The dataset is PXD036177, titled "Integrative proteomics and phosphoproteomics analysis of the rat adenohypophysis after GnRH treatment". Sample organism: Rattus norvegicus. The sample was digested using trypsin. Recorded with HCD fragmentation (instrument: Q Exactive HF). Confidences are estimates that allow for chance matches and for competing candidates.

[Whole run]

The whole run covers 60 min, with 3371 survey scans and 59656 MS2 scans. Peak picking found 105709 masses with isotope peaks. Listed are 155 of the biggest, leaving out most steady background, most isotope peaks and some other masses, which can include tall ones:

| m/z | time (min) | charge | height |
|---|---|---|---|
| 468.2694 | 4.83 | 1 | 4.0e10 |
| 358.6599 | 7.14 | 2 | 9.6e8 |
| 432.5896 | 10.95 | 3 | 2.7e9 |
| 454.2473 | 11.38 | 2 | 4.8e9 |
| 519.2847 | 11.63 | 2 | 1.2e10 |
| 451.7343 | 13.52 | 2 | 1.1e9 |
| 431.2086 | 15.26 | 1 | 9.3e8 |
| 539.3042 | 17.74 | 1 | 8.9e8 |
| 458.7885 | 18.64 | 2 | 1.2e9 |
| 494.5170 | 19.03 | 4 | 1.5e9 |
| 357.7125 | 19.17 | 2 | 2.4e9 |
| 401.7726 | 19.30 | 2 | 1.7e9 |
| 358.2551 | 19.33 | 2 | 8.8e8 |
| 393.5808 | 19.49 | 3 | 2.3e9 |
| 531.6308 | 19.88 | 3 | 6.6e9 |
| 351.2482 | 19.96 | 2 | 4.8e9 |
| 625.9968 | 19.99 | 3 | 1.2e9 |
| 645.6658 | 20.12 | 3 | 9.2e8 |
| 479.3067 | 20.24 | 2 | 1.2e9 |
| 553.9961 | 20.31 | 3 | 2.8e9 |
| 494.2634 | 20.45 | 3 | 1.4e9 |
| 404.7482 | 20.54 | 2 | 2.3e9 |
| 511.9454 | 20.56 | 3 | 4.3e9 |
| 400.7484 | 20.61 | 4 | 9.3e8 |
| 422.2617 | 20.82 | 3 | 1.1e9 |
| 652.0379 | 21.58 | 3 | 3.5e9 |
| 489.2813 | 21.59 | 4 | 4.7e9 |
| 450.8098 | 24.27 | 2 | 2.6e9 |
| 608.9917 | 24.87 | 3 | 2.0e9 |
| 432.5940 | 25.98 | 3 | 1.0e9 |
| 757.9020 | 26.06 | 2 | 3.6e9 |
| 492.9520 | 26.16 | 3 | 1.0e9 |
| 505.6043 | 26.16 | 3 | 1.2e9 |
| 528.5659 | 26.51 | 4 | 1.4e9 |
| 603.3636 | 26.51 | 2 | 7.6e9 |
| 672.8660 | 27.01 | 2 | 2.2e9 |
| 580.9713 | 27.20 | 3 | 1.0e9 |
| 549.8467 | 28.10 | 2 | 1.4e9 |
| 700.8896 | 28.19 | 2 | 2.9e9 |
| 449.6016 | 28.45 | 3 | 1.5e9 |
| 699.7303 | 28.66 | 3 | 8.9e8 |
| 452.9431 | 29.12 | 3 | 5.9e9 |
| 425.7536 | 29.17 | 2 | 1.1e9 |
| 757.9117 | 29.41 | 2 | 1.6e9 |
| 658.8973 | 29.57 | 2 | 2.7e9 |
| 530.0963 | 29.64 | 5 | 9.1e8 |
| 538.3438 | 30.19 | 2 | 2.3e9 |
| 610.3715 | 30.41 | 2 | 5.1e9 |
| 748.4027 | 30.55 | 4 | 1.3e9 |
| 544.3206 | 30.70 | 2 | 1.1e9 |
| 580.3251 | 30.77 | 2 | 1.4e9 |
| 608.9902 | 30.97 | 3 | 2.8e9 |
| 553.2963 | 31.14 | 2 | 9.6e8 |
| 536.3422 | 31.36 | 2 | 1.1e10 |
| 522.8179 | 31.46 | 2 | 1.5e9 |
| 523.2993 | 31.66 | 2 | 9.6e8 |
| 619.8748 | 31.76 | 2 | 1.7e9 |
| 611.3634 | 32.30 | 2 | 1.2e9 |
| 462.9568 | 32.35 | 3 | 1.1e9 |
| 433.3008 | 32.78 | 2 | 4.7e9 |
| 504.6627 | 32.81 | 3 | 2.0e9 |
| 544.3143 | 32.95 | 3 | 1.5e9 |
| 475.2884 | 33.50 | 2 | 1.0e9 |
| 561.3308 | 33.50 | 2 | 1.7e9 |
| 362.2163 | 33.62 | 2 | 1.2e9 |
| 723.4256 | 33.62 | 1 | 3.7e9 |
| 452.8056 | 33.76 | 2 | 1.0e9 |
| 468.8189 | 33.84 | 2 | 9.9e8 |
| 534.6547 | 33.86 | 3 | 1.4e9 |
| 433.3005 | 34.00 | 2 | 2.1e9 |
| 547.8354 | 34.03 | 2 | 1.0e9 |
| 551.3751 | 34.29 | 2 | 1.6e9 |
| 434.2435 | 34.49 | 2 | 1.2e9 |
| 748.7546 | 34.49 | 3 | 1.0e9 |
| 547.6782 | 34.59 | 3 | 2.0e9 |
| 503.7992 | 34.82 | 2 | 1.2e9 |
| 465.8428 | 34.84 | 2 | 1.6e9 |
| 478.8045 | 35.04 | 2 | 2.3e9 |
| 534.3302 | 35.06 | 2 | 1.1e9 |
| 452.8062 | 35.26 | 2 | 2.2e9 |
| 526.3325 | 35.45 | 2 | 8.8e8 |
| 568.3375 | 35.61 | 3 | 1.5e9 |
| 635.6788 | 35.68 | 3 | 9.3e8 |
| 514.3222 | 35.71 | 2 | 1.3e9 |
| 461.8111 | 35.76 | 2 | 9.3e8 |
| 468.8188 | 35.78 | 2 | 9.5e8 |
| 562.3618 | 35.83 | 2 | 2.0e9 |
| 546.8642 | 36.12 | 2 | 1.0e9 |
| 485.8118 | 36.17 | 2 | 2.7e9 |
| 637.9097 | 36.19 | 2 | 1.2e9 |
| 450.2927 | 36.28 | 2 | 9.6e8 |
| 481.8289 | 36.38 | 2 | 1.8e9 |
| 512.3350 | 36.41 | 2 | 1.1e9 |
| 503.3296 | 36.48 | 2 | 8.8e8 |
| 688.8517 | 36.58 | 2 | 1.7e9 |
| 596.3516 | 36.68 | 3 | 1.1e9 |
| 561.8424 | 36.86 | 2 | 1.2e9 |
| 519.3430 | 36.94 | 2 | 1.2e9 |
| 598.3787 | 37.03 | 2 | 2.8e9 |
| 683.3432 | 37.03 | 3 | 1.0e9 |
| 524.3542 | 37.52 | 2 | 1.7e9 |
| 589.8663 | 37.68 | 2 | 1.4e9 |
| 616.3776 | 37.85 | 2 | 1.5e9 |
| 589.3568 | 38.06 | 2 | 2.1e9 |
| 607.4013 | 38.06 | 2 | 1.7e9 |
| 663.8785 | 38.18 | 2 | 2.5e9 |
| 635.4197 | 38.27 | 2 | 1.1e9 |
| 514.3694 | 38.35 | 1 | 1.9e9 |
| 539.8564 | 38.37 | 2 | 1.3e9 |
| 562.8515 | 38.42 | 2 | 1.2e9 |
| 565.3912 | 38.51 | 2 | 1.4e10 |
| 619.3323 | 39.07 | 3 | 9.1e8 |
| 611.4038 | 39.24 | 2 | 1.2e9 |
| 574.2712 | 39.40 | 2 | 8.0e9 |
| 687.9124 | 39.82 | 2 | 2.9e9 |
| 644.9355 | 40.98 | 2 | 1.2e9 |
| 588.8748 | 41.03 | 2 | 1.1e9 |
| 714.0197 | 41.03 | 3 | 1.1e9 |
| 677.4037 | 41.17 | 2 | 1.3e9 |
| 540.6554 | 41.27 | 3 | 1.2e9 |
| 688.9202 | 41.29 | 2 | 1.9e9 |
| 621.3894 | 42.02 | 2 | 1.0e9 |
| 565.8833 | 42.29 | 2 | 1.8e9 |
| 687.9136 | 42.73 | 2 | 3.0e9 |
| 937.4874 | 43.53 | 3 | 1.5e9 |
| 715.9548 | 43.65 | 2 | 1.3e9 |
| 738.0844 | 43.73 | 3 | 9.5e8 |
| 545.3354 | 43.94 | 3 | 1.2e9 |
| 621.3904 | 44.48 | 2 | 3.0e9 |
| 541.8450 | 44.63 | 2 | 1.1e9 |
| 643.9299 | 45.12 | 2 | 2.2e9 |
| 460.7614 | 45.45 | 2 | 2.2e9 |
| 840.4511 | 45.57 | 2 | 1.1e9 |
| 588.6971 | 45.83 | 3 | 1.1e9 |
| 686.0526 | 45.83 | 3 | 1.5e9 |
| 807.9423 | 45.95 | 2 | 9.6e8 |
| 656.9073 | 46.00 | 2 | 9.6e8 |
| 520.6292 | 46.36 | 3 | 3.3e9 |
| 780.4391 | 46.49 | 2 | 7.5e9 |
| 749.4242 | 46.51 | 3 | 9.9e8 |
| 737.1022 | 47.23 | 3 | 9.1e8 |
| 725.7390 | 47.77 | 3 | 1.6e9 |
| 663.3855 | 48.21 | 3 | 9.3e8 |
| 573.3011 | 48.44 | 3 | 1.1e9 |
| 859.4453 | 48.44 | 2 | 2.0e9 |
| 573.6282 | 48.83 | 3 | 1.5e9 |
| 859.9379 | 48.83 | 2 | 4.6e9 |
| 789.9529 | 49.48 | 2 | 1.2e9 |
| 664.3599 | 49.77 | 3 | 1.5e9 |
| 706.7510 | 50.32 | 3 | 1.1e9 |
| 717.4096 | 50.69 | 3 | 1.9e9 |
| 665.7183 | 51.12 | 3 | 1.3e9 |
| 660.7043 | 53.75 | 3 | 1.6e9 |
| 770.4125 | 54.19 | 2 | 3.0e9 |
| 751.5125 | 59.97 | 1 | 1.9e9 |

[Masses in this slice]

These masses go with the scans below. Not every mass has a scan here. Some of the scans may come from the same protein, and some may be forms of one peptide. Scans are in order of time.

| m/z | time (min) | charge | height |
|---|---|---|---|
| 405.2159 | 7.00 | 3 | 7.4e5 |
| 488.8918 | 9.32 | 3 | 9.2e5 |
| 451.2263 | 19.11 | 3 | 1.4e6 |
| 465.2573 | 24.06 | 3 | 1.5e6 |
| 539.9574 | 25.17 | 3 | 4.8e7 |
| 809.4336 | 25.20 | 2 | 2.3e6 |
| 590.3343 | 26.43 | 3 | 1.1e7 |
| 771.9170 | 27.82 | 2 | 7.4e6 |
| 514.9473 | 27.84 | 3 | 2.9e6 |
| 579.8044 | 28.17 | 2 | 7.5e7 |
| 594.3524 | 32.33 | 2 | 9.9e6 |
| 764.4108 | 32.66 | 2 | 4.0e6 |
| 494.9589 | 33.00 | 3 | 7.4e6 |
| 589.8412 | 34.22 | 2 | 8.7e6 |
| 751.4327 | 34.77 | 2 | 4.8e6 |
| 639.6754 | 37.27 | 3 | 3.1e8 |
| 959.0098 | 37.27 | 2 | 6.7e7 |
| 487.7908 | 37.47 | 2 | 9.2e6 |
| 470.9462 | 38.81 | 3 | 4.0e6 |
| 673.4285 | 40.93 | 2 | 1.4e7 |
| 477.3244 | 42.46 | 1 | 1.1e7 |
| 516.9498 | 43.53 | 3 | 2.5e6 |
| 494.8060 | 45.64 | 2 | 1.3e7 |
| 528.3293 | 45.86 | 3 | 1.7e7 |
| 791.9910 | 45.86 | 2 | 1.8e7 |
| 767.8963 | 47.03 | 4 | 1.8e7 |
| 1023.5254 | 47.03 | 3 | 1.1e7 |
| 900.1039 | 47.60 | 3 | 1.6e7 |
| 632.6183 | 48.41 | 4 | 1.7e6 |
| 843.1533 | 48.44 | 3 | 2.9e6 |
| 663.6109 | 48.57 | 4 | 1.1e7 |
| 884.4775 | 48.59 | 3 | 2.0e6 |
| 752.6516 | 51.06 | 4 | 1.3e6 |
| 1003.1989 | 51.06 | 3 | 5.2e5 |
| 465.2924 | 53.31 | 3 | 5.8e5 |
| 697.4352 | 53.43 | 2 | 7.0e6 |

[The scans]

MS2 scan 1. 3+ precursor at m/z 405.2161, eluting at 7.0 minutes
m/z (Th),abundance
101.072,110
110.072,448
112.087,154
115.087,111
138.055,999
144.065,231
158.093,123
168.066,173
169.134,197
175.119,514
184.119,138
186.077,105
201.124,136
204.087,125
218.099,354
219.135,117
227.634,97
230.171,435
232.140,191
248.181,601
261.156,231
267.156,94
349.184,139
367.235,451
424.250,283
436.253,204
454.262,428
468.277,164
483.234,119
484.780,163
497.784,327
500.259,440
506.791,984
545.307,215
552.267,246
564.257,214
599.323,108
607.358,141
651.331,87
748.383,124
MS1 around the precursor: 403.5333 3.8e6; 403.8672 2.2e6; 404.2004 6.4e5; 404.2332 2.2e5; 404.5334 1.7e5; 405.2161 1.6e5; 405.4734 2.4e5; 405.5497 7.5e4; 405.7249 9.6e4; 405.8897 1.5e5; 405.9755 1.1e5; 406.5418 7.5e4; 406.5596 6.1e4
Putative peptide: (+229.16)-HSPVQM(+15.99)NR [98%]
Annotation:
  175.119 y1 +R
  564.257 y4 +QM(+15.99)N
  184.119 b1^2 +(+229.16)-H
  454.262 b2 +S
  227.634 b2^2
  158.093 y1-17
  500.259 y4-64
  599.323 y5-64
  436.253 b2-18
  267.156 b3-18^2
  101.072 imm Q
  110.072 imm H
  112.087 imm R-17
  230.171 intact tag

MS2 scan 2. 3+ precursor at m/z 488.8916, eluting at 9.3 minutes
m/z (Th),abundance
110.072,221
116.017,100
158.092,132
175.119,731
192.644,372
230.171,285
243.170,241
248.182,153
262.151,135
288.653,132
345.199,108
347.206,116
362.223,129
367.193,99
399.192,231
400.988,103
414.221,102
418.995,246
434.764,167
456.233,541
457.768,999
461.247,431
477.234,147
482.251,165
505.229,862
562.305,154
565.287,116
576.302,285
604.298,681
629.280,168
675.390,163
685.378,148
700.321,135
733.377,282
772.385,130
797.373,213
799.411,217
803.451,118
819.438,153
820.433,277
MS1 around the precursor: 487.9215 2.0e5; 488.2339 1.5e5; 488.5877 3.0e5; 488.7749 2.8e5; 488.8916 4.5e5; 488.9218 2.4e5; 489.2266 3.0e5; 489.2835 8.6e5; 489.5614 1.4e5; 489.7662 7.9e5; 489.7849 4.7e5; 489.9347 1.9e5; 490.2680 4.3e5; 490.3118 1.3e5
Putative peptide: (+229.16)-DC(+57.02)VPAM(+15.99)M(+15.99)HSR [99%]
Annotation:
  175.119 y1 +R
  262.151 y2 +S
  345.199 b1 +(+229.16)-D
  505.229 b2 +C(+57.02)
  604.298 b3 +V
  772.385 b5 +PA
  158.092 y1-17
  482.251 y4-64
  629.280 y5-64
  700.321 y6-64
  797.373 y7-64
  477.234 a2
  576.302 a3
  110.072 imm H
  230.171 intact tag

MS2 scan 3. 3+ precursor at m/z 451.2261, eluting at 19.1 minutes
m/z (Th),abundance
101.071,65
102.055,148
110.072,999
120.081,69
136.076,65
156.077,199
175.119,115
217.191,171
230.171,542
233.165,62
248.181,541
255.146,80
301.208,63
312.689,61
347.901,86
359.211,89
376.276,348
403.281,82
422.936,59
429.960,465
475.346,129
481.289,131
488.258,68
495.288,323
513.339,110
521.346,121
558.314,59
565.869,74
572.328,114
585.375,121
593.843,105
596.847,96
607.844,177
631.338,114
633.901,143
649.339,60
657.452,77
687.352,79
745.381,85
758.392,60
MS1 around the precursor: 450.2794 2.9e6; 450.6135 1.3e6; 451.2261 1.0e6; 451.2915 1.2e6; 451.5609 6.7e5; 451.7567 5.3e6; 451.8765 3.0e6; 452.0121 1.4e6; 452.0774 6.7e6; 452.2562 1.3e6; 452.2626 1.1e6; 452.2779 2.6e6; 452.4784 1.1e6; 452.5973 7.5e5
Putative peptide: (+229.16)-GPSSEAMHLGH [40%]
Annotation:
  156.077 y1 +H
  558.314 b4
  687.352 b5 +E
  758.392 b6 +A
  102.055 imm E
  110.072 imm H
  230.171 intact tag

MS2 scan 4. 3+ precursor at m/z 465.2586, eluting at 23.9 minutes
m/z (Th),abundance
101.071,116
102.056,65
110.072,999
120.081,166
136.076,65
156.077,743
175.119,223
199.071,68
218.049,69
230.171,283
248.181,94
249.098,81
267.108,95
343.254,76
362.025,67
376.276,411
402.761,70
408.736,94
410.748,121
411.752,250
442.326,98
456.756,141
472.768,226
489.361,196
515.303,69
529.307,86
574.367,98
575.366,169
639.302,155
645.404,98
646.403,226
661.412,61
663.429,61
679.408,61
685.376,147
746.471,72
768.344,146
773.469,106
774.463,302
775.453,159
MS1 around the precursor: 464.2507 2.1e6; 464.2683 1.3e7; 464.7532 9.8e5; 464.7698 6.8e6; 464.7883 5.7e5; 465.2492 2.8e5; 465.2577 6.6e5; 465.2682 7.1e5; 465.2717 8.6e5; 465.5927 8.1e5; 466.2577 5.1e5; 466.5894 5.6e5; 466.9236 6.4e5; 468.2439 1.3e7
Putative peptide: (+229.16)-MYDEHIK(+229.16) [98%]
Annotation:
  376.276 y1 +K(+229.16)
  489.361 y2 +I
  639.302 b3 +(+229.16)-MYD
  768.344 b4 +E
  102.056 imm E
  110.072 imm H
  136.076 imm Y
  230.171 intact tag

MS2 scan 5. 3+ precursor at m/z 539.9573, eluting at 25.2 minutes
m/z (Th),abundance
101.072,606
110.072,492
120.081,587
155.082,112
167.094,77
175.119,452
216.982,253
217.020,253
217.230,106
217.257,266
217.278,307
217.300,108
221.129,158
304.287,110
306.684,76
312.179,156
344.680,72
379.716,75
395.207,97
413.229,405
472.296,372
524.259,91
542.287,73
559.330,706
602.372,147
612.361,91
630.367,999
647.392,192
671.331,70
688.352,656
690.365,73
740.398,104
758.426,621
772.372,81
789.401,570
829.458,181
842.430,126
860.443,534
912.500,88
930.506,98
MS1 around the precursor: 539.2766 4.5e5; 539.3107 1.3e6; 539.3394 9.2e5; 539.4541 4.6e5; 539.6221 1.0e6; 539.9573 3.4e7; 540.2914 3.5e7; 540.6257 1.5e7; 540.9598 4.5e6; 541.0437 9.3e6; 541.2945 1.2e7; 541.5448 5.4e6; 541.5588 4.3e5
Putative peptide: (+229.16)-LESAQATFQTHR [99%]
Annotation:
  175.119 y1 +R
  312.179 y2 +H
  413.229 y3 +T
  688.352 y5 +FQ
  344.680 y5^2
  789.401 y6 +T
  395.207 y6^2
  860.443 y7 +A
  472.296 b2 +(+229.16)-LE
  559.330 b3 +S
  630.367 b4 +A
  758.426 b5 +Q
  829.458 b6 +A
  930.506 b7 +T
  524.259 y4-17
  671.331 y5-17
  772.372 y6-17
  842.430 y7-18
  612.361 b4-18
  912.500 b7-18
  602.372 a4
  101.072 imm Q
  110.072 imm H
  120.081 imm F

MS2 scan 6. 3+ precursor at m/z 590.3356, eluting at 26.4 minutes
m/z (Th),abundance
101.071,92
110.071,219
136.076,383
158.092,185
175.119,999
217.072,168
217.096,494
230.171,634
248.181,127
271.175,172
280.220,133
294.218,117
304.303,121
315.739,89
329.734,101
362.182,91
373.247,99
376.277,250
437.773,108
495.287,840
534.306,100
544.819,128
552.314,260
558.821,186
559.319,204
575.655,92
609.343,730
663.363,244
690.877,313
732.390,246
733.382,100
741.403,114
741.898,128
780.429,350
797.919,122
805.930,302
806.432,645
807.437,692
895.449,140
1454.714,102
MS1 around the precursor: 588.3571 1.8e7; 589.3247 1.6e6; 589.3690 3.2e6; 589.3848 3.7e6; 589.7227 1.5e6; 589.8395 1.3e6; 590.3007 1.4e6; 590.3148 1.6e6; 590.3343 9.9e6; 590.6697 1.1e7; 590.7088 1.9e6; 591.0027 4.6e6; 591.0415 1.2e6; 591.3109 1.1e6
Putative peptide: (+229.16)-K(+229.16)ASEDVEYTLR [99%]
Annotation:
  175.119 y1 +R
  552.314 y4 +YTL
  780.429 y6 +VE
  895.449 y7 +D
  294.218 b1^2 +(+229.16)-K(+229.16)
  329.734 b2^2 +A
  373.247 b3^2 +S
  437.773 b4^2 +E
  495.287 b5^2 +D
  544.819 b6^2 +V
  609.343 b7^2 +E
  690.877 b8^2 +Y
  741.403 b9^2 +T
  158.092 y1-17
  271.175 y2-17
  534.306 y4-18
  732.390 b9-18^2
  136.076 imm Y
  230.171 intact tag
  741.898 b9^2 M+1

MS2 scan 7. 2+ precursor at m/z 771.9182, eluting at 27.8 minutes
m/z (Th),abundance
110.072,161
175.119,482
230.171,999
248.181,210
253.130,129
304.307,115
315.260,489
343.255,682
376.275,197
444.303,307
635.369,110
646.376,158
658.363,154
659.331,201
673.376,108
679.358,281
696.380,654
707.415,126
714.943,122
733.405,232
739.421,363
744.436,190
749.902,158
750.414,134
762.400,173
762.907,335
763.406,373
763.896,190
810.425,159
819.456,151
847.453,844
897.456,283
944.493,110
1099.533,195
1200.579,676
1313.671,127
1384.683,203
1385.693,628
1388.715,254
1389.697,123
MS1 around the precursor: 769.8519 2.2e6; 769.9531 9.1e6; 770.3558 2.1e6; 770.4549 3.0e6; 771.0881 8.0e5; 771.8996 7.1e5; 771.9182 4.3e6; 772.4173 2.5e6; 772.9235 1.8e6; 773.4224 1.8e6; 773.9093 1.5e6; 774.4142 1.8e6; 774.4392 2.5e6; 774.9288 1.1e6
Putative peptide: (+229.16)-ITW(+15.99)SNPPAQGAR [90%]
Annotation:
  175.119 y1 +R
  696.380 y7
  810.425 y8 +N
  897.456 y9 +S
  1099.533 y10 +W(+15.99)
  1200.579 y11 +T
  343.255 b1 +(+229.16)-I
  444.303 b2 +T
  646.376 b3 +W(+15.99)
  733.405 b4 +S
  847.453 b5 +N
  679.358 y7-17
  315.260 a1
  819.456 a5
  762.907 parent-18^2
  763.406 parent-17^2
  230.171 intact tag

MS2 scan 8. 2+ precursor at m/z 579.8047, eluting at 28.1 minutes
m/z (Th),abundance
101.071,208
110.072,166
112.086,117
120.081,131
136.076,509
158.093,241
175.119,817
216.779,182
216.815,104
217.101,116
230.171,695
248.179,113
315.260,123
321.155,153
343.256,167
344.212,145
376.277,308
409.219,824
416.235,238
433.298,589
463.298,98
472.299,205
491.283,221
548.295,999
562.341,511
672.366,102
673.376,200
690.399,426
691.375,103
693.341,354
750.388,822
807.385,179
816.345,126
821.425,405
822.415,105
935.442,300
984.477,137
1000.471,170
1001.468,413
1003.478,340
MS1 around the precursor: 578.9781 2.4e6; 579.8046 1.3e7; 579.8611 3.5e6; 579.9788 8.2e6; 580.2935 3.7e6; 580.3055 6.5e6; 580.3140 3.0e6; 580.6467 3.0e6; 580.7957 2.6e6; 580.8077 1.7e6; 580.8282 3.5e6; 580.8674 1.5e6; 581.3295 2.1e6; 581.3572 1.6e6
Putative peptide: (+229.16)-LEYDAYR [60%]; (+229.16)-IEYDAYR [35%]
Mass alone cannot separate the I and L versions.
Annotation, assuming the first:
  175.119 y1 +R
  409.219 y3 +AY
  816.345 y6 +EYD
  343.256 b1 +(+229.16)-L
  472.299 b2 +E
  750.388 b4 +YD
  821.425 b5 +A
  984.477 b6 +Y
  158.093 y1-17
  321.155 y2-17
  315.260 a1
  112.086 imm R-17
  136.076 imm Y
  230.171 intact tag

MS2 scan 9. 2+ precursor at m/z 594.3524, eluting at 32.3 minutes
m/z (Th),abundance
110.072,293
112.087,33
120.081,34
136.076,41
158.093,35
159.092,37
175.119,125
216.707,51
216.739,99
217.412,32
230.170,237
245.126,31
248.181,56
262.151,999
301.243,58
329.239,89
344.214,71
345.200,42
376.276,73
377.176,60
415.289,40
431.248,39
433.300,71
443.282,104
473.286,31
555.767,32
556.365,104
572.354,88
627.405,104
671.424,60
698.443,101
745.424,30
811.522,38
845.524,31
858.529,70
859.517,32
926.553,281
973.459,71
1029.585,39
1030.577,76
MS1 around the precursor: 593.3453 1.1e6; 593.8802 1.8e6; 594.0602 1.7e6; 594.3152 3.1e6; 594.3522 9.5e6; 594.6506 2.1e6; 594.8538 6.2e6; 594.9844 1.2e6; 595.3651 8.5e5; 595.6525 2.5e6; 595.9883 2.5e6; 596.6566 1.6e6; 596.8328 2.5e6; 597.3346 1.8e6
Putative peptide: (+229.16)-NVIAALN(+0.98)SR [99%]
Annotation:
  175.119 y1 +R
  262.151 y2 +S
  377.176 y3 +N(+0.98)
  745.424 y7
  344.214 b1 +(+229.16)-N
  443.282 b2 +V
  556.365 b3 +I
  627.405 b4 +A
  698.443 b5 +A
  811.522 b6 +L
  926.553 b7 +N(+0.98)
  158.093 y1-17
  245.126 y2-17
  415.289 a2
  112.087 imm R-17
  230.170 intact tag

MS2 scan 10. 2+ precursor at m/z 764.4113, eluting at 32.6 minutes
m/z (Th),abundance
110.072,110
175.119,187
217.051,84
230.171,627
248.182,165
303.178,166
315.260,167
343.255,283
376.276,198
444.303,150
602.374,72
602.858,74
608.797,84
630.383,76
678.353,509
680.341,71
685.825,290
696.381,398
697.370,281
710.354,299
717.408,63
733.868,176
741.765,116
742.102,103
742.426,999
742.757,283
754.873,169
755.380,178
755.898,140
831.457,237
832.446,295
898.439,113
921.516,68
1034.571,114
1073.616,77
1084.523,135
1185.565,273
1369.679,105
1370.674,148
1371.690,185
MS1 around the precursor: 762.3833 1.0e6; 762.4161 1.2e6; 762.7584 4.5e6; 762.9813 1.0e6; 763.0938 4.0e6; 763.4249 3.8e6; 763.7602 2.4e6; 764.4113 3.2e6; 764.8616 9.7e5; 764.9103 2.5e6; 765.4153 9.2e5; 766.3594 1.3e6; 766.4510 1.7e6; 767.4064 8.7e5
Compared with scan 7, the neutral mass is about 15.01 Da lighter. Shared peaks include scan 7's b1, b2, y1 and y7. Shifted by that mass: scan 7's b5 to 832.446, y10 to 1084.523, y11 to 1185.565.
Putative peptide: (+229.16)-ITWSN(+0.98)PPAQGAR [50%]; (+229.16)-ITWSNPPAQ(+0.98)GAR [45%]
Too few site-determining ions to place the modification firmly.
Annotation, assuming the first:
  175.119 y1 +R
  303.178 y3 +GA
  696.381 y7
  898.439 y9 +SN(+0.98)
  1084.523 y10 +W
  1185.565 y11 +T
  343.255 b1 +(+229.16)-I
  444.303 b2 +T
  630.383 b3 +W
  832.446 b5 +SN(+0.98)
  315.260 a1
  755.898 parent-17^2
  230.171 intact tag

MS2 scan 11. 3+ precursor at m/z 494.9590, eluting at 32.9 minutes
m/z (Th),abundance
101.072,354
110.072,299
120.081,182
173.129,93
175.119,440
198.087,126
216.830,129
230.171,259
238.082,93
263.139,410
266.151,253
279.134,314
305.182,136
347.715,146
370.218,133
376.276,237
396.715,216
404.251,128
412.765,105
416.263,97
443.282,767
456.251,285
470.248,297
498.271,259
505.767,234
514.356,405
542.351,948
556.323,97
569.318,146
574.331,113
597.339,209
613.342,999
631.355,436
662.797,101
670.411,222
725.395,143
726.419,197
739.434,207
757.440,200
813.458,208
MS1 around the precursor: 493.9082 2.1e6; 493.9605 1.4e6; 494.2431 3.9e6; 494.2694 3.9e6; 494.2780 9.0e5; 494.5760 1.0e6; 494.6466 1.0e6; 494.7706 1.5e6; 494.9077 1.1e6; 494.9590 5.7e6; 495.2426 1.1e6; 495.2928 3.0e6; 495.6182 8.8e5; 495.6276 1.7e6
Putative peptide: not identified

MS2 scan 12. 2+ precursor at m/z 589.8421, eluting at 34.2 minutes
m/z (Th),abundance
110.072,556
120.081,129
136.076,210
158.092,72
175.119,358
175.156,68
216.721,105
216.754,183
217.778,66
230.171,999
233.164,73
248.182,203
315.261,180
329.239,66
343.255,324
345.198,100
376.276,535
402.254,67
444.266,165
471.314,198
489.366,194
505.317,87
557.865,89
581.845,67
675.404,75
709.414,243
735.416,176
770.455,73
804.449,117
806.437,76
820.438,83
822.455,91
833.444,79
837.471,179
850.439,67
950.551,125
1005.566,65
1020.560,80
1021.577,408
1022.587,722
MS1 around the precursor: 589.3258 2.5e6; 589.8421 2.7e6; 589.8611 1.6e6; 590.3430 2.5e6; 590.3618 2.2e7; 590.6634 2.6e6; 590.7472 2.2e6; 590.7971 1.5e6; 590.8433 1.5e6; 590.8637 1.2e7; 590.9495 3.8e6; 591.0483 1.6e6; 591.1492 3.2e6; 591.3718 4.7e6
Putative peptide: (+229.16)-VN(+0.98)LGVGAYR [99%]
Annotation:
  175.119 y1 +R
  735.416 y7
  850.439 y8 +N(+0.98)
  329.239 b1 +(+229.16)-V
  444.266 b2 +N(+0.98)
  770.455 b6
  158.092 y1-17
  136.076 imm Y
  230.171 intact tag

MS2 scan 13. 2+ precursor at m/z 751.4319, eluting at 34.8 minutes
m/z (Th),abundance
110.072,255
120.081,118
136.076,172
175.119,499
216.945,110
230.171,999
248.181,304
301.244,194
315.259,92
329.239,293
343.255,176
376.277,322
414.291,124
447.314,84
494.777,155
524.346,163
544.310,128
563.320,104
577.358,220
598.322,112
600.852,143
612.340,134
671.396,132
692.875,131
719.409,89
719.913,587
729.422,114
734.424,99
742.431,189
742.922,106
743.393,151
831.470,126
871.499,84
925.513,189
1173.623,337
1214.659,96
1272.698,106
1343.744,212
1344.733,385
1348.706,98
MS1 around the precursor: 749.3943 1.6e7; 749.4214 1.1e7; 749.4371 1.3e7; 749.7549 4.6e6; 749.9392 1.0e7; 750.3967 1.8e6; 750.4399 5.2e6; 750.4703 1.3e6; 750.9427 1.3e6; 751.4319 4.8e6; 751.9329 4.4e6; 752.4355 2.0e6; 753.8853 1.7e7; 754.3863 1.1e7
Putative peptide: (+229.16)-VGGVQ(+0.98)SLGGTGALR [75%]
Annotation:
  175.119 y1 +R
  831.470 y9
  1173.623 y13
  329.239 b1 +(+229.16)-V
  671.396 b5
  1214.659 b12
  301.244 a1
  742.431 parent-18^2
  742.922 parent-17^2
  230.171 intact tag

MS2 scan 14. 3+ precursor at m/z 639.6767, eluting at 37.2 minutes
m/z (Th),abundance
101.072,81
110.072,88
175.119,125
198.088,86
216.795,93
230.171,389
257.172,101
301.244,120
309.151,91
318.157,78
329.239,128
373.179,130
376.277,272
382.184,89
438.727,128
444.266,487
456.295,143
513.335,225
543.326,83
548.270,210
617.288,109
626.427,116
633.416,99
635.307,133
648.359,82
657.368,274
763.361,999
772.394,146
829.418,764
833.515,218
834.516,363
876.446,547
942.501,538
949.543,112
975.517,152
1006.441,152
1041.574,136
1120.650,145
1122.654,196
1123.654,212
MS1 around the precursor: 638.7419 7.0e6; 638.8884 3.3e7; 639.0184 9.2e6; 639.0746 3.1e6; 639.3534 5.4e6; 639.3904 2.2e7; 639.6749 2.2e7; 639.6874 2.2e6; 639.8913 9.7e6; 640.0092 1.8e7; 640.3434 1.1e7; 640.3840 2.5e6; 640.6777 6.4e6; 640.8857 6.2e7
Putative peptide: (+229.16)-SC(+57.02)ASQLVLGDNSPALR [99%]
Annotation:
  175.119 y1 +R
  456.295 y4 +PAL
  543.326 y5 +S
  657.368 y6 +N
  772.394 y7 +D
  829.418 y8 +G
  942.501 y9 +L
  1041.574 y10 +V
  548.270 b3 +(+229.16)-SC(+57.02)A
  635.307 b4 +S
  763.361 b5 +Q
  876.446 b6 +L
  975.517 b7 +V
  617.288 b4-18
  101.072 imm Q
  230.171 intact tag

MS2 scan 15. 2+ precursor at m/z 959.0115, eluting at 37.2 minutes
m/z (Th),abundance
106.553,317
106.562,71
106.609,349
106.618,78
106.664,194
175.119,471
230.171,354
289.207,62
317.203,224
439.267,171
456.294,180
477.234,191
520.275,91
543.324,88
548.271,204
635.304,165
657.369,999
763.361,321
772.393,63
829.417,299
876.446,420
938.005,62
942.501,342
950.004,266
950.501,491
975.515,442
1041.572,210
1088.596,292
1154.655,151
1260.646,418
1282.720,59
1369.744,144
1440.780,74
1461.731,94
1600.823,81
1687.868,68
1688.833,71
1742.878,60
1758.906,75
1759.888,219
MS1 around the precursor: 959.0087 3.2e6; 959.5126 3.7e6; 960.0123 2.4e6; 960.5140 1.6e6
The same neutral mass as scan 14, at another charge and at about the same time. Shared peaks include scan 14's y1, y4, y5, y6, y7, y8, y9 and y10.
Putative peptide: (+229.16)-SC(+57.02)ASQLVLGDNSPALR [99%]
Annotation:
  175.119 y1 +R
  456.294 y4 +PAL
  543.324 y5 +S
  657.369 y6 +N
  772.393 y7 +D
  829.417 y8 +G
  942.501 y9 +L
  1041.572 y10 +V
  1154.655 y11 +L
  1282.720 y12 +Q
  1369.744 y13 +S
  1440.780 y14 +A
  1600.823 y15 +C(+57.02)
  317.203 b1 +(+229.16)-S
  477.234 b2 +C(+57.02)
  548.271 b3 +A
  635.304 b4 +S
  763.361 b5 +Q
  876.446 b6 +L
  975.515 b7 +V
  1088.596 b8 +L
  1260.646 b10 +GD
  1461.731 b12 +NS
  439.267 y4-17
  289.207 a1
  520.275 a3
  950.004 parent-18^2
  950.501 parent-17^2
  230.171 intact tag

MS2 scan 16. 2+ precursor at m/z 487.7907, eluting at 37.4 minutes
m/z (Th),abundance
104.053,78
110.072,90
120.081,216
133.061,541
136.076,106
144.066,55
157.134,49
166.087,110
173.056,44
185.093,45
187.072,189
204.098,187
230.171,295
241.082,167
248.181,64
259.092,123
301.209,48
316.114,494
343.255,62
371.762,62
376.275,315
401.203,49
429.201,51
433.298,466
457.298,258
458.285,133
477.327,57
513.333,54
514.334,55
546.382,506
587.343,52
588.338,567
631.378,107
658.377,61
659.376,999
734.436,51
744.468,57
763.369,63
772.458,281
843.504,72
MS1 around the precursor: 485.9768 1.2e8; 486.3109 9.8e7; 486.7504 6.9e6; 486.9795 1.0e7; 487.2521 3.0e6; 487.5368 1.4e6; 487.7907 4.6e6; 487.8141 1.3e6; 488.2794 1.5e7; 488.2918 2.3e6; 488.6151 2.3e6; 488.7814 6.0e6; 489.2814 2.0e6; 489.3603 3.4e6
Putative peptide: (+42.01)-TDGILGK(+229.16) [90%]; (+42.01)-TDGIIGK(+229.16) [10%]
Mass alone cannot separate the I and L versions.
Annotation, assuming the first:
  376.275 y1 +K(+229.16)
  433.298 y2 +G
  546.382 y3 +L
  144.066 b1 +(+42.01)-T
  259.092 b2 +D
  316.114 b3 +G
  429.201 b4 +I
  241.082 b2-18
  401.203 a4
  230.171 intact tag

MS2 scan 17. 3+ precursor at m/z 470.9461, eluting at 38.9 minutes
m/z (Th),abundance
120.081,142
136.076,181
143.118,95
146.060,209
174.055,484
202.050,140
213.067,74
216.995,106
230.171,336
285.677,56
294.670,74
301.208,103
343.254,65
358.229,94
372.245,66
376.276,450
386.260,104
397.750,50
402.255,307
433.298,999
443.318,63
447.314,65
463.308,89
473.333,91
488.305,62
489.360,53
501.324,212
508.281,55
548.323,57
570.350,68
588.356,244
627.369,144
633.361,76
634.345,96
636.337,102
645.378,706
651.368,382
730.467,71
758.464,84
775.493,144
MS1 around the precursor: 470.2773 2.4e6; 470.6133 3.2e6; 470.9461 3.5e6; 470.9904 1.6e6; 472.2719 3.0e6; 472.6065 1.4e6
Putative peptide: (+229.16)-ALSSSVSSSK(+229.16) [75%]; (+229.16)-MFQLSQAK(+229.16) [15%]
The fragments do not clearly separate these candidates.
Annotation, assuming the first:
  376.276 y1 +K(+229.16)
  463.308 y2 +S
  301.208 b1 +(+229.16)-A
  501.324 b3 +LS
  588.356 b4 +S
  570.350 b4-18
  473.333 a3
  230.171 intact tag

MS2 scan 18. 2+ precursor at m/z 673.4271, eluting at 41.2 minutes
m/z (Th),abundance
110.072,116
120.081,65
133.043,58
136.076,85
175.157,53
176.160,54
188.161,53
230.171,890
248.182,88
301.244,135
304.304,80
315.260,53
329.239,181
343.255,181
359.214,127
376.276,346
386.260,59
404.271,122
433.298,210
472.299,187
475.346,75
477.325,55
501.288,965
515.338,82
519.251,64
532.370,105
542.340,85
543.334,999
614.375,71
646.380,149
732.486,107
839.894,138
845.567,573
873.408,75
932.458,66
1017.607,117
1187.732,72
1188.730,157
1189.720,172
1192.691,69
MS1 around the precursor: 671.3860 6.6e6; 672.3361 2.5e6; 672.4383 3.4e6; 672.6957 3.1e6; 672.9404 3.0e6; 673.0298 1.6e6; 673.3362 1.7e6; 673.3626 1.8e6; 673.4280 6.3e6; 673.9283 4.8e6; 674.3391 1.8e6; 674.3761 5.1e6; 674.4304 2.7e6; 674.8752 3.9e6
Putative peptide: (+229.16)-VGN(+0.98)LTVVGK(+229.16) [99%]
Annotation:
  376.276 y1 +K(+229.16)
  433.298 y2 +G
  532.370 y3 +V
  732.486 y5 +TV
  845.567 y6 +L
  1017.607 y8 +GN(+0.98)
  329.239 b1 +(+229.16)-V
  386.260 b2 +G
  501.288 b3 +N(+0.98)
  614.375 b4 +L
  515.338 y3-17
  301.244 a1
  230.171 intact tag

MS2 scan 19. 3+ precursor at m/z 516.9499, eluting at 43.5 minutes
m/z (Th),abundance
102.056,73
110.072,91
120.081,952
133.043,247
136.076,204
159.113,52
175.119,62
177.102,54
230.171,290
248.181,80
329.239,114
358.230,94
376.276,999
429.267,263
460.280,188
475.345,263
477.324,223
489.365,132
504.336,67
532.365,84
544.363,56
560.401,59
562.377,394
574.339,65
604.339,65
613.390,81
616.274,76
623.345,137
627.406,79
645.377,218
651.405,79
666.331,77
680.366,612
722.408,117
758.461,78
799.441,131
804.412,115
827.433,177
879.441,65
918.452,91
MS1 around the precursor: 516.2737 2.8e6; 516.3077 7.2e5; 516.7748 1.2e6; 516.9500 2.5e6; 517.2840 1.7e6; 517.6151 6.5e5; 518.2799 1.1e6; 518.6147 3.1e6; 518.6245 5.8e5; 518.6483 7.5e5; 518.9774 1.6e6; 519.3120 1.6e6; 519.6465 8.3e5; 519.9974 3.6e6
Putative peptide: (+229.16)-VMYGFC(+57.02)SVK(+229.16) [99%]
Annotation:
  376.276 y1 +K(+229.16)
  475.345 y2 +V
  562.377 y3 +S
  722.408 y4 +C(+57.02)
  329.239 b1 +(+229.16)-V
  460.280 b2 +M
  623.345 b3 +Y
  680.366 b4 +G
  827.433 b5 +F
  544.363 y3-18
  799.441 a5
  120.081 imm F
  133.043 imm C(cam)
  136.076 imm Y
  230.171 intact tag

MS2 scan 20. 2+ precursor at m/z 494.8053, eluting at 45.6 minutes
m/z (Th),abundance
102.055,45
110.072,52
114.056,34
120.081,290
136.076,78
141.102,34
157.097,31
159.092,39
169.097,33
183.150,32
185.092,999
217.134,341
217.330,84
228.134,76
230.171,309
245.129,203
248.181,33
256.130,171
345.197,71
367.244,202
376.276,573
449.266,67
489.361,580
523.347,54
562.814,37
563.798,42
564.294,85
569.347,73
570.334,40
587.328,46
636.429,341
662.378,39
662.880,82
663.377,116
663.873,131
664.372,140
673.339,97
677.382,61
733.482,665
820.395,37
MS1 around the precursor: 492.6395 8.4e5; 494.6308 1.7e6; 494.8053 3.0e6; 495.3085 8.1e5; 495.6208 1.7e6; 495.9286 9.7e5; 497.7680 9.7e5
Putative peptide: (+42.01)-AAAPFLK(+229.16) [99%]
Annotation:
  376.276 y1 +K(+229.16)
  489.361 y2 +L
  636.429 y3 +F
  733.482 y4 +P
  367.244 y4^2
  114.056 b1 +(+42.01)-A
  185.092 b2 +A
  256.130 b3 +A
  157.097 a2
  228.134 a3
  141.102 int AP-28
  169.097 int AP
  217.134 int PF-28
  245.129 int PF
  120.081 imm F
  230.171 intact tag

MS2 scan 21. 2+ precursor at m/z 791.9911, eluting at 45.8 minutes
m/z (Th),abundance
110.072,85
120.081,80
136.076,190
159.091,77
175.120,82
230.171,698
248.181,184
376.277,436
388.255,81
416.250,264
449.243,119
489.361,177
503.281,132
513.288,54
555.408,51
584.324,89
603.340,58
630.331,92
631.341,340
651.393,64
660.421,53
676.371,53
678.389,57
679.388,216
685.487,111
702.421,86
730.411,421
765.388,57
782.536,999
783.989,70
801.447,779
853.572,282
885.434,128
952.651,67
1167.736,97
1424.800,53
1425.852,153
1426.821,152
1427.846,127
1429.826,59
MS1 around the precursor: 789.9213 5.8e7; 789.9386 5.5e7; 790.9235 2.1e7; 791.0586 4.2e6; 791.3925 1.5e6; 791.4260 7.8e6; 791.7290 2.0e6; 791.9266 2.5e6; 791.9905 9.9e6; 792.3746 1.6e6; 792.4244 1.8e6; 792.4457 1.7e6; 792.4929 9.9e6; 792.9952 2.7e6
Putative peptide: (+229.16)-WSQVAPPVLK(+229.16) [99%]
Annotation:
  376.277 y1 +K(+229.16)
  489.361 y2 +L
  685.487 y4 +PV
  782.536 y5 +P
  853.572 y6 +A
  1167.736 y9 +SQV
  416.250 b1 +(+229.16)-W
  503.281 b2 +S
  631.341 b3 +Q
  730.411 b4 +V
  801.447 b5 +A
  388.255 a1
  159.091 imm W
  230.171 intact tag

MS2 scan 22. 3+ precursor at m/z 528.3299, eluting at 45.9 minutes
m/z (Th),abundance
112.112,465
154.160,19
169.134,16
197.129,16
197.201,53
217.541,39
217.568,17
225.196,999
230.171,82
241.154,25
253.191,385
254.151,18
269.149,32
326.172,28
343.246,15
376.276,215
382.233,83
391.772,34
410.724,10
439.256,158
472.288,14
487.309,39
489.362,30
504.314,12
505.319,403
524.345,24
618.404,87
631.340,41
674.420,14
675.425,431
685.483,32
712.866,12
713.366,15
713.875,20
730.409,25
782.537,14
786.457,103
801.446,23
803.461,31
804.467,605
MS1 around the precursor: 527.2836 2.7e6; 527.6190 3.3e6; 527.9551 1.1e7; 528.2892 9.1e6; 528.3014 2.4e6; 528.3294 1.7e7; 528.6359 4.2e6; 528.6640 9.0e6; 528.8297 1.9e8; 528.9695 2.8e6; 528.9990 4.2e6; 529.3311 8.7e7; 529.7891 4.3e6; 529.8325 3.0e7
The same neutral mass as scan 21, at another charge and at about the same time. Shared peaks include that scan's b3, b4, b5, y1, y2, y4 and y5.
Putative peptide: (+229.16)-WSQVAPPVLK(+229.16) [90%]
Annotation:
  376.276 y1 +K(+229.16)
  489.362 y2 +L
  685.483 y4 +PV
  343.246 y4^2
  782.537 y5 +P
  391.772 y5^2
  631.340 b3 +(+229.16)-WSQ
  730.409 b4 +V
  801.446 b5 +A
  230.171 intact tag

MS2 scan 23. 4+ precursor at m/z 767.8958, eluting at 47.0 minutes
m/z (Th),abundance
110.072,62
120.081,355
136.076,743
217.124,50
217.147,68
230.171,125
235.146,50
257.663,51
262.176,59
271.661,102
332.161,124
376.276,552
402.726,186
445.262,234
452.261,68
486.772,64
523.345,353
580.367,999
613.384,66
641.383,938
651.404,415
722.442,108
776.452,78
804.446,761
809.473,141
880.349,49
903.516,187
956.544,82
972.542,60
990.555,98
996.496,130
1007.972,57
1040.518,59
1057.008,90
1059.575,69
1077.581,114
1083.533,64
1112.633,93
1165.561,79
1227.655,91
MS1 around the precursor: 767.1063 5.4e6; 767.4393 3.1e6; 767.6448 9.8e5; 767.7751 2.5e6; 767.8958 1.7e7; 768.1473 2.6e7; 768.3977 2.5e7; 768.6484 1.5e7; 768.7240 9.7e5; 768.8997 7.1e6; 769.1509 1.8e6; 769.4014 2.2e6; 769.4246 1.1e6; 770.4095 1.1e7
Putative peptide: (+229.16)-NTPVYVSSPTWENHN(+0.98)GVFSAAGFK(+229.16) [90%]
Annotation:
  376.276 y1 +K(+229.16)
  523.345 y2 +F
  262.176 y2^2
  580.367 y3 +G
  651.404 y4 +A
  722.442 y5 +A
  809.473 y6 +S
  956.544 y7 +F
  1112.633 y9 +GV
  1227.655 y10 +N(+0.98)
  996.496 y16^2
  1083.533 y18^2 +SS
  445.262 b2 +(+229.16)-NT
  641.383 b4 +PV
  804.446 b5 +Y
  903.516 b6 +V
  990.555 b7 +S
  1077.581 b8 +S
  1057.008 b17^2
  972.542 b7-18
  1059.575 b8-18
  1165.561 b19-17^2
  613.384 a4
  776.452 a5
  110.072 imm H
  120.081 imm F
  136.076 imm Y
  230.171 intact tag

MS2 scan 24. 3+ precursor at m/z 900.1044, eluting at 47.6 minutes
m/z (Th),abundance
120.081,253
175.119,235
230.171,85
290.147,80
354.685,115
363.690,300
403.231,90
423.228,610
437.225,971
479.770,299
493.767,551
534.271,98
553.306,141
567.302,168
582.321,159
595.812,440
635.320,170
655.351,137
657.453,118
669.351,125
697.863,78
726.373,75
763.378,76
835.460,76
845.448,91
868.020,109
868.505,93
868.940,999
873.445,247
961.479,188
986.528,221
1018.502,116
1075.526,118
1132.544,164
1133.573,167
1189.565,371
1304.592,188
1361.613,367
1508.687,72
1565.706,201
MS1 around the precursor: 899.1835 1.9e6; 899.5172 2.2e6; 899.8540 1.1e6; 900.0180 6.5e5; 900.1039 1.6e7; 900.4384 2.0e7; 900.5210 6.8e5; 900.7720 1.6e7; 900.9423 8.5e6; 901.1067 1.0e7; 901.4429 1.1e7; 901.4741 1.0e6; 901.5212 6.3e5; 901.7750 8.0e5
Putative peptide: (+229.16)-TNHSGFLFGFGDGGGGPTQTMLDR [99%]
Annotation:
  175.119 y1 +R
  290.147 y2 +D
  403.231 y3 +L
  534.271 y4 +M
  635.320 y5 +T
  763.378 y6 +Q
  961.479 y8 +PT
  1018.502 y9 +G
  1075.526 y10 +G
  1132.544 y11 +G
  1189.565 y12 +G
  1304.592 y13 +D
  1361.613 y14 +G
  1508.687 y15 +F
  1565.706 y16 +G
  582.321 b3 +(+229.16)-TNH
  669.351 b4 +S
  726.373 b5 +G
  363.690 b5^2
  873.445 b6 +F
  437.225 b6^2
  986.528 b7 +L
  493.767 b7^2
  567.302 b8^2 +F
  595.812 b9^2 +G
  697.863 b11^2 +FG
  354.685 b5-18^2
  845.448 a6
  120.081 imm F
  230.171 intact tag

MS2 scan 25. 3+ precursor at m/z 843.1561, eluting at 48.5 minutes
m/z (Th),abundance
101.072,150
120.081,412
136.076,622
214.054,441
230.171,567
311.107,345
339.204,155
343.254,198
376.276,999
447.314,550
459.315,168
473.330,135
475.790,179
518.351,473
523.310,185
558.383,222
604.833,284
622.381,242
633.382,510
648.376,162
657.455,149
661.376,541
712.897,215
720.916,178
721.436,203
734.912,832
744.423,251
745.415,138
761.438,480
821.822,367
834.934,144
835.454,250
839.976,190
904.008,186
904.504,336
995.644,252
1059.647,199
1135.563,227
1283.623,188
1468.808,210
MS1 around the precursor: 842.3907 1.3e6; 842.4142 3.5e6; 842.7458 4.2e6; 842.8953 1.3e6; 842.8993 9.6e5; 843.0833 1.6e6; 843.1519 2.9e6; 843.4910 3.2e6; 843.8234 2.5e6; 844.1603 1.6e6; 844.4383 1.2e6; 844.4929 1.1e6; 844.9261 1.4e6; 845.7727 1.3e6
Putative peptide: (+229.16)-TFK(+229.16)DEELFPLQVVM(+15.99)K(+229.16) [99%]
Annotation:
  376.276 y1 +K(+229.16)
  523.310 y2 +M(+15.99)
  622.381 y3 +V
  1059.647 y7
  475.790 b4^2
  604.833 b6^2 +EE
  661.376 b7^2 +L
  1468.808 b8 +F
  734.912 b8^2
  839.976 b10^2 +PL
  904.008 b11^2 +Q
  459.315 y2-64
  558.383 y3-64
  657.455 y4-64
  995.644 y7-64
  821.822 parent-64^3
  339.204 int PLQ
  101.072 imm Q
  120.081 imm F
  230.171 intact tag
  904.504 b11^2 M+1

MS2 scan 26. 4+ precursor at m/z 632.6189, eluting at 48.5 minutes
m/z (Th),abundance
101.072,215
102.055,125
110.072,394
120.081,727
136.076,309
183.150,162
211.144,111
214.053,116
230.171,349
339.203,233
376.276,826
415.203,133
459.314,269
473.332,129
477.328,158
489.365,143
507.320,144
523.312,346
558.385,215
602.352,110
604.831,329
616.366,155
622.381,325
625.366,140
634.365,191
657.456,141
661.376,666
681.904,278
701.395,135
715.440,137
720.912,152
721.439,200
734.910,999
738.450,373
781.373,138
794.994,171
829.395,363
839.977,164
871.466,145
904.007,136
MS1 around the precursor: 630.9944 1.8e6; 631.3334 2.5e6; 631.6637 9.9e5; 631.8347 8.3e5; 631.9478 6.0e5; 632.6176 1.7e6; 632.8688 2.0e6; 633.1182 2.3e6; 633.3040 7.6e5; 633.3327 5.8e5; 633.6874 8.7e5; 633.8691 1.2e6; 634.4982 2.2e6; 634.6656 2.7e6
Same neutral mass as scan 25, at another charge and at about the same time. The peaks in common include scan 25's b6^2, b7^2, b8^2, b10^2, b11^2, y1, y2 and y3.
Putative peptide: (+229.16)-TFK(+229.16)DEELFPLQVVM(+15.99)K(+229.16) [99%]
Annotation:
  376.276 y1 +K(+229.16)
  523.312 y2 +M(+15.99)
  622.381 y3 +V
  604.831 b6^2
  661.376 b7^2 +L
  734.910 b8^2 +F
  839.977 b10^2 +PL
  904.007 b11^2 +Q
  459.314 y2-64
  558.385 y3-64
  183.150 int PL-28
  211.144 int PL
  339.203 int PLQ
  101.072 imm Q
  102.055 imm E
  120.081 imm F
  230.171 intact tag

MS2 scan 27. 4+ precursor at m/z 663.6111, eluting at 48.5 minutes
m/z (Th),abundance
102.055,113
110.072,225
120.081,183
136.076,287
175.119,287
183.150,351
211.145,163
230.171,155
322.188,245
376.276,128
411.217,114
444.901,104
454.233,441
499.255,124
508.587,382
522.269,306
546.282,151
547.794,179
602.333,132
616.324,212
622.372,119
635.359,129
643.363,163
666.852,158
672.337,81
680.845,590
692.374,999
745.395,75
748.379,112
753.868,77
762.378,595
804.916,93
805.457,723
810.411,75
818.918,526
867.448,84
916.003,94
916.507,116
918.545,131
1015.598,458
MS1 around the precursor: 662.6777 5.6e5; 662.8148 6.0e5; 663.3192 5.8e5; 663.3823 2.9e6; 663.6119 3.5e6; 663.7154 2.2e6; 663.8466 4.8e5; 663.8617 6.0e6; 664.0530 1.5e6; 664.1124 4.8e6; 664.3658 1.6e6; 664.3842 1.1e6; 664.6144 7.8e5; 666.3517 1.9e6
Putative peptide: (+229.16)-IANDHSLNHEYLPILGLAEFR [99%]
Annotation:
  175.119 y1 +R
  322.188 y2 +F
  522.269 y4 +AE
  692.374 y6 +GL
  805.457 y7 +L
  918.545 y8 +I
  1015.598 y9 +P
  643.363 b4
  867.448 b6 +HS
  547.794 b8^2 +LN
  616.324 b9^2 +H
  411.217 b9^3
  680.845 b10^2 +E
  454.233 b10^3
  762.378 b11^2 +Y
  508.587 b11^3
  818.918 b12^2 +L
  546.282 b12^3
  672.337 b10-17^2
  753.868 b11-17^2
  810.411 b12-17^2
  183.150 int LP-28
  211.145 int LP
  102.055 imm E
  110.072 imm H
  120.081 imm F
  136.076 imm Y
  230.171 intact tag

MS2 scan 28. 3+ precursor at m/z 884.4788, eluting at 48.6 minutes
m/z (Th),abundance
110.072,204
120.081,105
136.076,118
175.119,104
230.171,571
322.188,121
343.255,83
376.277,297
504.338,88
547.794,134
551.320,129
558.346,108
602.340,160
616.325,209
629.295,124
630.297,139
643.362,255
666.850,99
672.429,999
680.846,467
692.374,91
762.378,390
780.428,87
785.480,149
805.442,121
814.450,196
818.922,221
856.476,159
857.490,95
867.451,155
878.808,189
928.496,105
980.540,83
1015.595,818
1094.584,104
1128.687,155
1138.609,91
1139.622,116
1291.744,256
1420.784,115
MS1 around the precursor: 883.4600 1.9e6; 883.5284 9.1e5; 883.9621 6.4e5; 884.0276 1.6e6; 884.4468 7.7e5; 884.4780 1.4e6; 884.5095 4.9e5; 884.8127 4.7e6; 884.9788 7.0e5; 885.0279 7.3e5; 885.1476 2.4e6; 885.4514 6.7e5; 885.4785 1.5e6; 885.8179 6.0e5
Same neutral mass as scan 27, at another charge and at about the same time. Shared peaks include that scan's b9^2, b10^2, b11^2, b12^2, y1, y2, y6 and y9.
Putative peptide: (+229.16)-IANDHSLNHEYLPILGLAEFR [99%]
Annotation:
  175.119 y1 +R
  322.188 y2 +F
  692.374 y6
  1015.595 y9 +PIL
  1128.687 y10 +L
  1291.744 y11 +Y
  1420.784 y12 +E
  343.255 b1 +(+229.16)-I
  643.362 b4 +AND
  780.428 b5 +H
  867.451 b6 +S
  980.540 b7 +L
  1094.584 b8 +N
  547.794 b8^2
  616.325 b9^2 +H
  680.846 b10^2 +E
  762.378 b11^2 +Y
  818.922 b12^2 +L
  878.808 parent-17^3
  110.072 imm H
  120.081 imm F
  136.076 imm Y
  230.171 intact tag

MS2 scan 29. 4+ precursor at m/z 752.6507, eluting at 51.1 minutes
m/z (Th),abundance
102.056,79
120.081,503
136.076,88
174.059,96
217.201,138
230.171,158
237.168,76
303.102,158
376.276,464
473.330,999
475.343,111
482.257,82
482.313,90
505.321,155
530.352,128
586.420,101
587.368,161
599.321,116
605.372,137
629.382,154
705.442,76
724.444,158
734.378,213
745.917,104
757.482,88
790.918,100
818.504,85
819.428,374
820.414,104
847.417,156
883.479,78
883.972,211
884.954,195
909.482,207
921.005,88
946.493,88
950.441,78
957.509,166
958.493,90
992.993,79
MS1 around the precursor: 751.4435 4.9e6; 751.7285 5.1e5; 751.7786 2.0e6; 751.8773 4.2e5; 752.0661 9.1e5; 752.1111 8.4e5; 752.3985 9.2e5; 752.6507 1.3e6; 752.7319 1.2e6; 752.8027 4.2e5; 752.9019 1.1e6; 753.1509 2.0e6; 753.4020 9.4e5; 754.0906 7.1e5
Putative peptide: (+229.16)-TPGTWSHITEQIGMFSFTGLNPK(+229.16) [90%]
Annotation:
  376.276 y1 +K(+229.16)
  473.330 y2 +P
  237.168 y2^2
  587.368 y3 +N
  757.482 y5 +GL
  734.378 b11^2
  790.918 b12^2 +I
  819.428 b13^2 +G
  884.954 b14^2 +M
  958.493 b15^2 +F
  992.993 b16-18^2
  102.056 imm E
  120.081 imm F
  230.171 intact tag

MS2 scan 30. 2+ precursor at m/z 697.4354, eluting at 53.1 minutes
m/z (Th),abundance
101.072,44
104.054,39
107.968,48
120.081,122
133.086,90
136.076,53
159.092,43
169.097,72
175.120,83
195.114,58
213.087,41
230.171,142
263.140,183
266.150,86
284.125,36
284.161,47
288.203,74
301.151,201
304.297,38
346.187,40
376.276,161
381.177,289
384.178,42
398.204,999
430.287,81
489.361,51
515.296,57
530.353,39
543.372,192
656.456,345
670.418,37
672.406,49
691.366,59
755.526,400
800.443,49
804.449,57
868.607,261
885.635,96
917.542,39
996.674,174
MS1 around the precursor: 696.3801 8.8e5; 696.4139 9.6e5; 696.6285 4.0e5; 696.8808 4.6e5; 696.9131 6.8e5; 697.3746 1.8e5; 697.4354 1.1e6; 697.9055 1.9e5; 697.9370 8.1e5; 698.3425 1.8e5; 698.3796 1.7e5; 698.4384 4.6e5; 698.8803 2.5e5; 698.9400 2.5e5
Putative peptide: (+229.16)-SLLLVLQPPAN [99%]
Annotation:
  301.151 y3 +PAN
  398.204 y4 +P
  430.287 b2 +(+229.16)-SL
  543.372 b3 +L
  656.456 b4 +L
  755.526 b5 +V
  868.607 b6 +L
  996.674 b7 +Q
  284.125 y3-17
  381.177 y4-17
  169.097 int PA
  195.114 int PP
  266.150 int PPA
  101.072 imm Q
  230.171 intact tag

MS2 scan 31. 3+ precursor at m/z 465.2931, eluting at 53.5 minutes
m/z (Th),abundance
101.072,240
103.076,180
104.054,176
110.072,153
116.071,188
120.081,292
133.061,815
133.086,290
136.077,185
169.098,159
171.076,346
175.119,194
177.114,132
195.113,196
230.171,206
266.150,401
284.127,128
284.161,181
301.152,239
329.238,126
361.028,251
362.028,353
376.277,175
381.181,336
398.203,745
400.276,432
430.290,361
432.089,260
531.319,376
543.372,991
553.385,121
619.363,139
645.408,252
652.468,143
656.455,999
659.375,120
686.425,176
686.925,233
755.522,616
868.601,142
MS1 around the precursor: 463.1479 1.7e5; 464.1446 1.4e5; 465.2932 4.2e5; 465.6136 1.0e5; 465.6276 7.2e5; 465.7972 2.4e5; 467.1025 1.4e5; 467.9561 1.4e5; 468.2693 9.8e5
The same neutral mass as scan 30, at another charge and at about the same time. Shared peaks include scan 30's b2, b3, b4, b5, b6, y3 and y4.
Putative peptide: (+229.16)-SLLLVLQPPAN [99%]
Annotation:
  133.061 y1 +N
  301.152 y3 +PA
  398.203 y4 +P
  430.290 b2 +(+229.16)-SL
  543.372 b3 +L
  656.455 b4 +L
  755.522 b5 +V
  868.601 b6 +L
  284.127 y3-17
  381.181 y4-17
  169.098 int PA
  195.113 int PP
  266.150 int PPA
  101.072 imm Q
  230.171 intact tag

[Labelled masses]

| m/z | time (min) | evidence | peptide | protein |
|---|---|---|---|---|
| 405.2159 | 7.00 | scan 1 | (+229.16)-HSPVQM(+15.99)NR | Fcho2 |
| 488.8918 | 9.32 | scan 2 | (+229.16)-DC(+57.02)VPAM(+15.99)M(+15.99)HSR | Washc4 |
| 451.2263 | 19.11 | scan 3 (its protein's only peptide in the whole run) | (+229.16)-GPSSEAMHLGH (only a guess) | Wars1, if the peptide is right (rests on one peptide) |
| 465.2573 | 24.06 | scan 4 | (+229.16)-MYDEHIK(+229.16) | Washc4 |
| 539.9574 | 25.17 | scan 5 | (+229.16)-LESAQATFQTHR | Arfip2 |
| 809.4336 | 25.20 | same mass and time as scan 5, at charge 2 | (+229.16)-LESAQATFQTHR | Arfip2 |
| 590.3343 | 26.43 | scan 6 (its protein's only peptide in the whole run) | (+229.16)-K(+229.16)ASEDVEYTLR | Slc2a13 (rests on one peptide) |
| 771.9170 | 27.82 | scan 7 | (+229.16)-ITW(+15.99)SNPPAQGAR | Got1 |
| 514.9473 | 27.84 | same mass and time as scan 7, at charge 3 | (+229.16)-ITW(+15.99)SNPPAQGAR | Got1 |
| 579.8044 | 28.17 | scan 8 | (+229.16)-LEYDAYR (I or L uncertain) | Arfip2 (or a close relative) |
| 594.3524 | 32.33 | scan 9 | (+229.16)-NVIAALN(+0.98)SR | Emc1 |
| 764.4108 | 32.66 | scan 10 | (+229.16)-ITWSN(+0.98)PPAQGAR (site uncertain) | Got1 |
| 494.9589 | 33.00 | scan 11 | unknown | - |
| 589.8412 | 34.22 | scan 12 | (+229.16)-VN(+0.98)LGVGAYR | Got1 |
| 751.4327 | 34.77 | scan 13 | (+229.16)-VGGVQ(+0.98)SLGGTGALR (uncertain) | Got1, if the peptide is right |
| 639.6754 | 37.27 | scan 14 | (+229.16)-SC(+57.02)ASQLVLGDNSPALR | Got1 |
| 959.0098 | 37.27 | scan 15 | (+229.16)-SC(+57.02)ASQLVLGDNSPALR | Got1 |
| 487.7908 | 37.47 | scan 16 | (+42.01)-TDGILGK(+229.16) | Arfip2 |
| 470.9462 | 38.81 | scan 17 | (+229.16)-ALSSSVSSSK(+229.16) (uncertain) | - |
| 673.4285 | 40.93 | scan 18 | (+229.16)-VGN(+0.98)LTVVGK(+229.16) | Got1 |
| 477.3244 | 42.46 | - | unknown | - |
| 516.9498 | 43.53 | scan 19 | (+229.16)-VMYGFC(+57.02)SVK(+229.16) | Dbn1 |
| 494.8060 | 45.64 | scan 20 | (+42.01)-AAAPFLK(+229.16) | Man2c1 |
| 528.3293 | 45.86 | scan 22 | (+229.16)-WSQVAPPVLK(+229.16) | Emc1 |
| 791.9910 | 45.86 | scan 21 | (+229.16)-WSQVAPPVLK(+229.16) | Emc1 |
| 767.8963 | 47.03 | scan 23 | (+229.16)-NTPVYVSSPTWENHN(+0.98)GVFSAAGFK(+229.16) | Got1 |
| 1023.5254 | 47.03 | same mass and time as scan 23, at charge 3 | (+229.16)-NTPVYVSSPTWENHN(+0.98)GVFSAAGFK(+229.16) | Got1 |
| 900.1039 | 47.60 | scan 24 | (+229.16)-TNHSGFLFGFGDGGGGPTQTMLDR | Man2c1 |
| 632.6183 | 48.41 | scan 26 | (+229.16)-TFK(+229.16)DEELFPLQVVM(+15.99)K(+229.16) | Washc4 |
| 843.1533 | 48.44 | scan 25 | (+229.16)-TFK(+229.16)DEELFPLQVVM(+15.99)K(+229.16) | Washc4 |
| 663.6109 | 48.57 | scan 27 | (+229.16)-IANDHSLNHEYLPILGLAEFR | Got1 |
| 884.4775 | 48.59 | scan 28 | (+229.16)-IANDHSLNHEYLPILGLAEFR | Got1 |
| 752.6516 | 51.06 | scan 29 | (+229.16)-TPGTWSHITEQIGMFSFTGLNPK(+229.16) | Got1 |
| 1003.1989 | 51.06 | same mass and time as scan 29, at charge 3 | (+229.16)-TPGTWSHITEQIGMFSFTGLNPK(+229.16) | Got1 |
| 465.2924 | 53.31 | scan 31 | (+229.16)-SLLLVLQPPAN | Man2c1 |
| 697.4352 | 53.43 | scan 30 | (+229.16)-SLLLVLQPPAN | Man2c1 |

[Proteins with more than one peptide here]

- Scans 2, 4, 25 and 26: 3 peptides of WASH complex subunit 4 (Washc4, A0ABK0LHS6). These scans cover residues 571-585, 639-648 and 857-863 of its 1188 residues.
- Scans 5, 8 and 16: 3 peptides of Arfaptin-2 (Arfip2, Q6AY65). These scans cover residues 2-8, 233-239 and 258-269 of its 341 residues. 1 of the peptides could also come from a close relative.
- Scans 7, 10, 12, 14, 15, 18, 23, 27, 28 and 29: 7 peptides of Aspartate aminotransferase, cytoplasmic (Got1, P13221). These scans cover residues 34-42, 61-97, 131-154, 268-276, 294-305 and 347-369 of its 413 residues. Scan 13 may belong here too.
- Scans 9, 21 and 22: 2 peptides of ER membrane protein complex subunit 1 (Emc1, A0A8I5ZYA8). These scans cover residues 61-69 and 614-623 of its 996 residues.
- Scans 20, 24, 30 and 31: 3 peptides of Alpha-mannosidase 2C1 (Man2c1, P21139). These scans cover residues 2-8, 451-474 and 1030-1040 of its 1040 residues.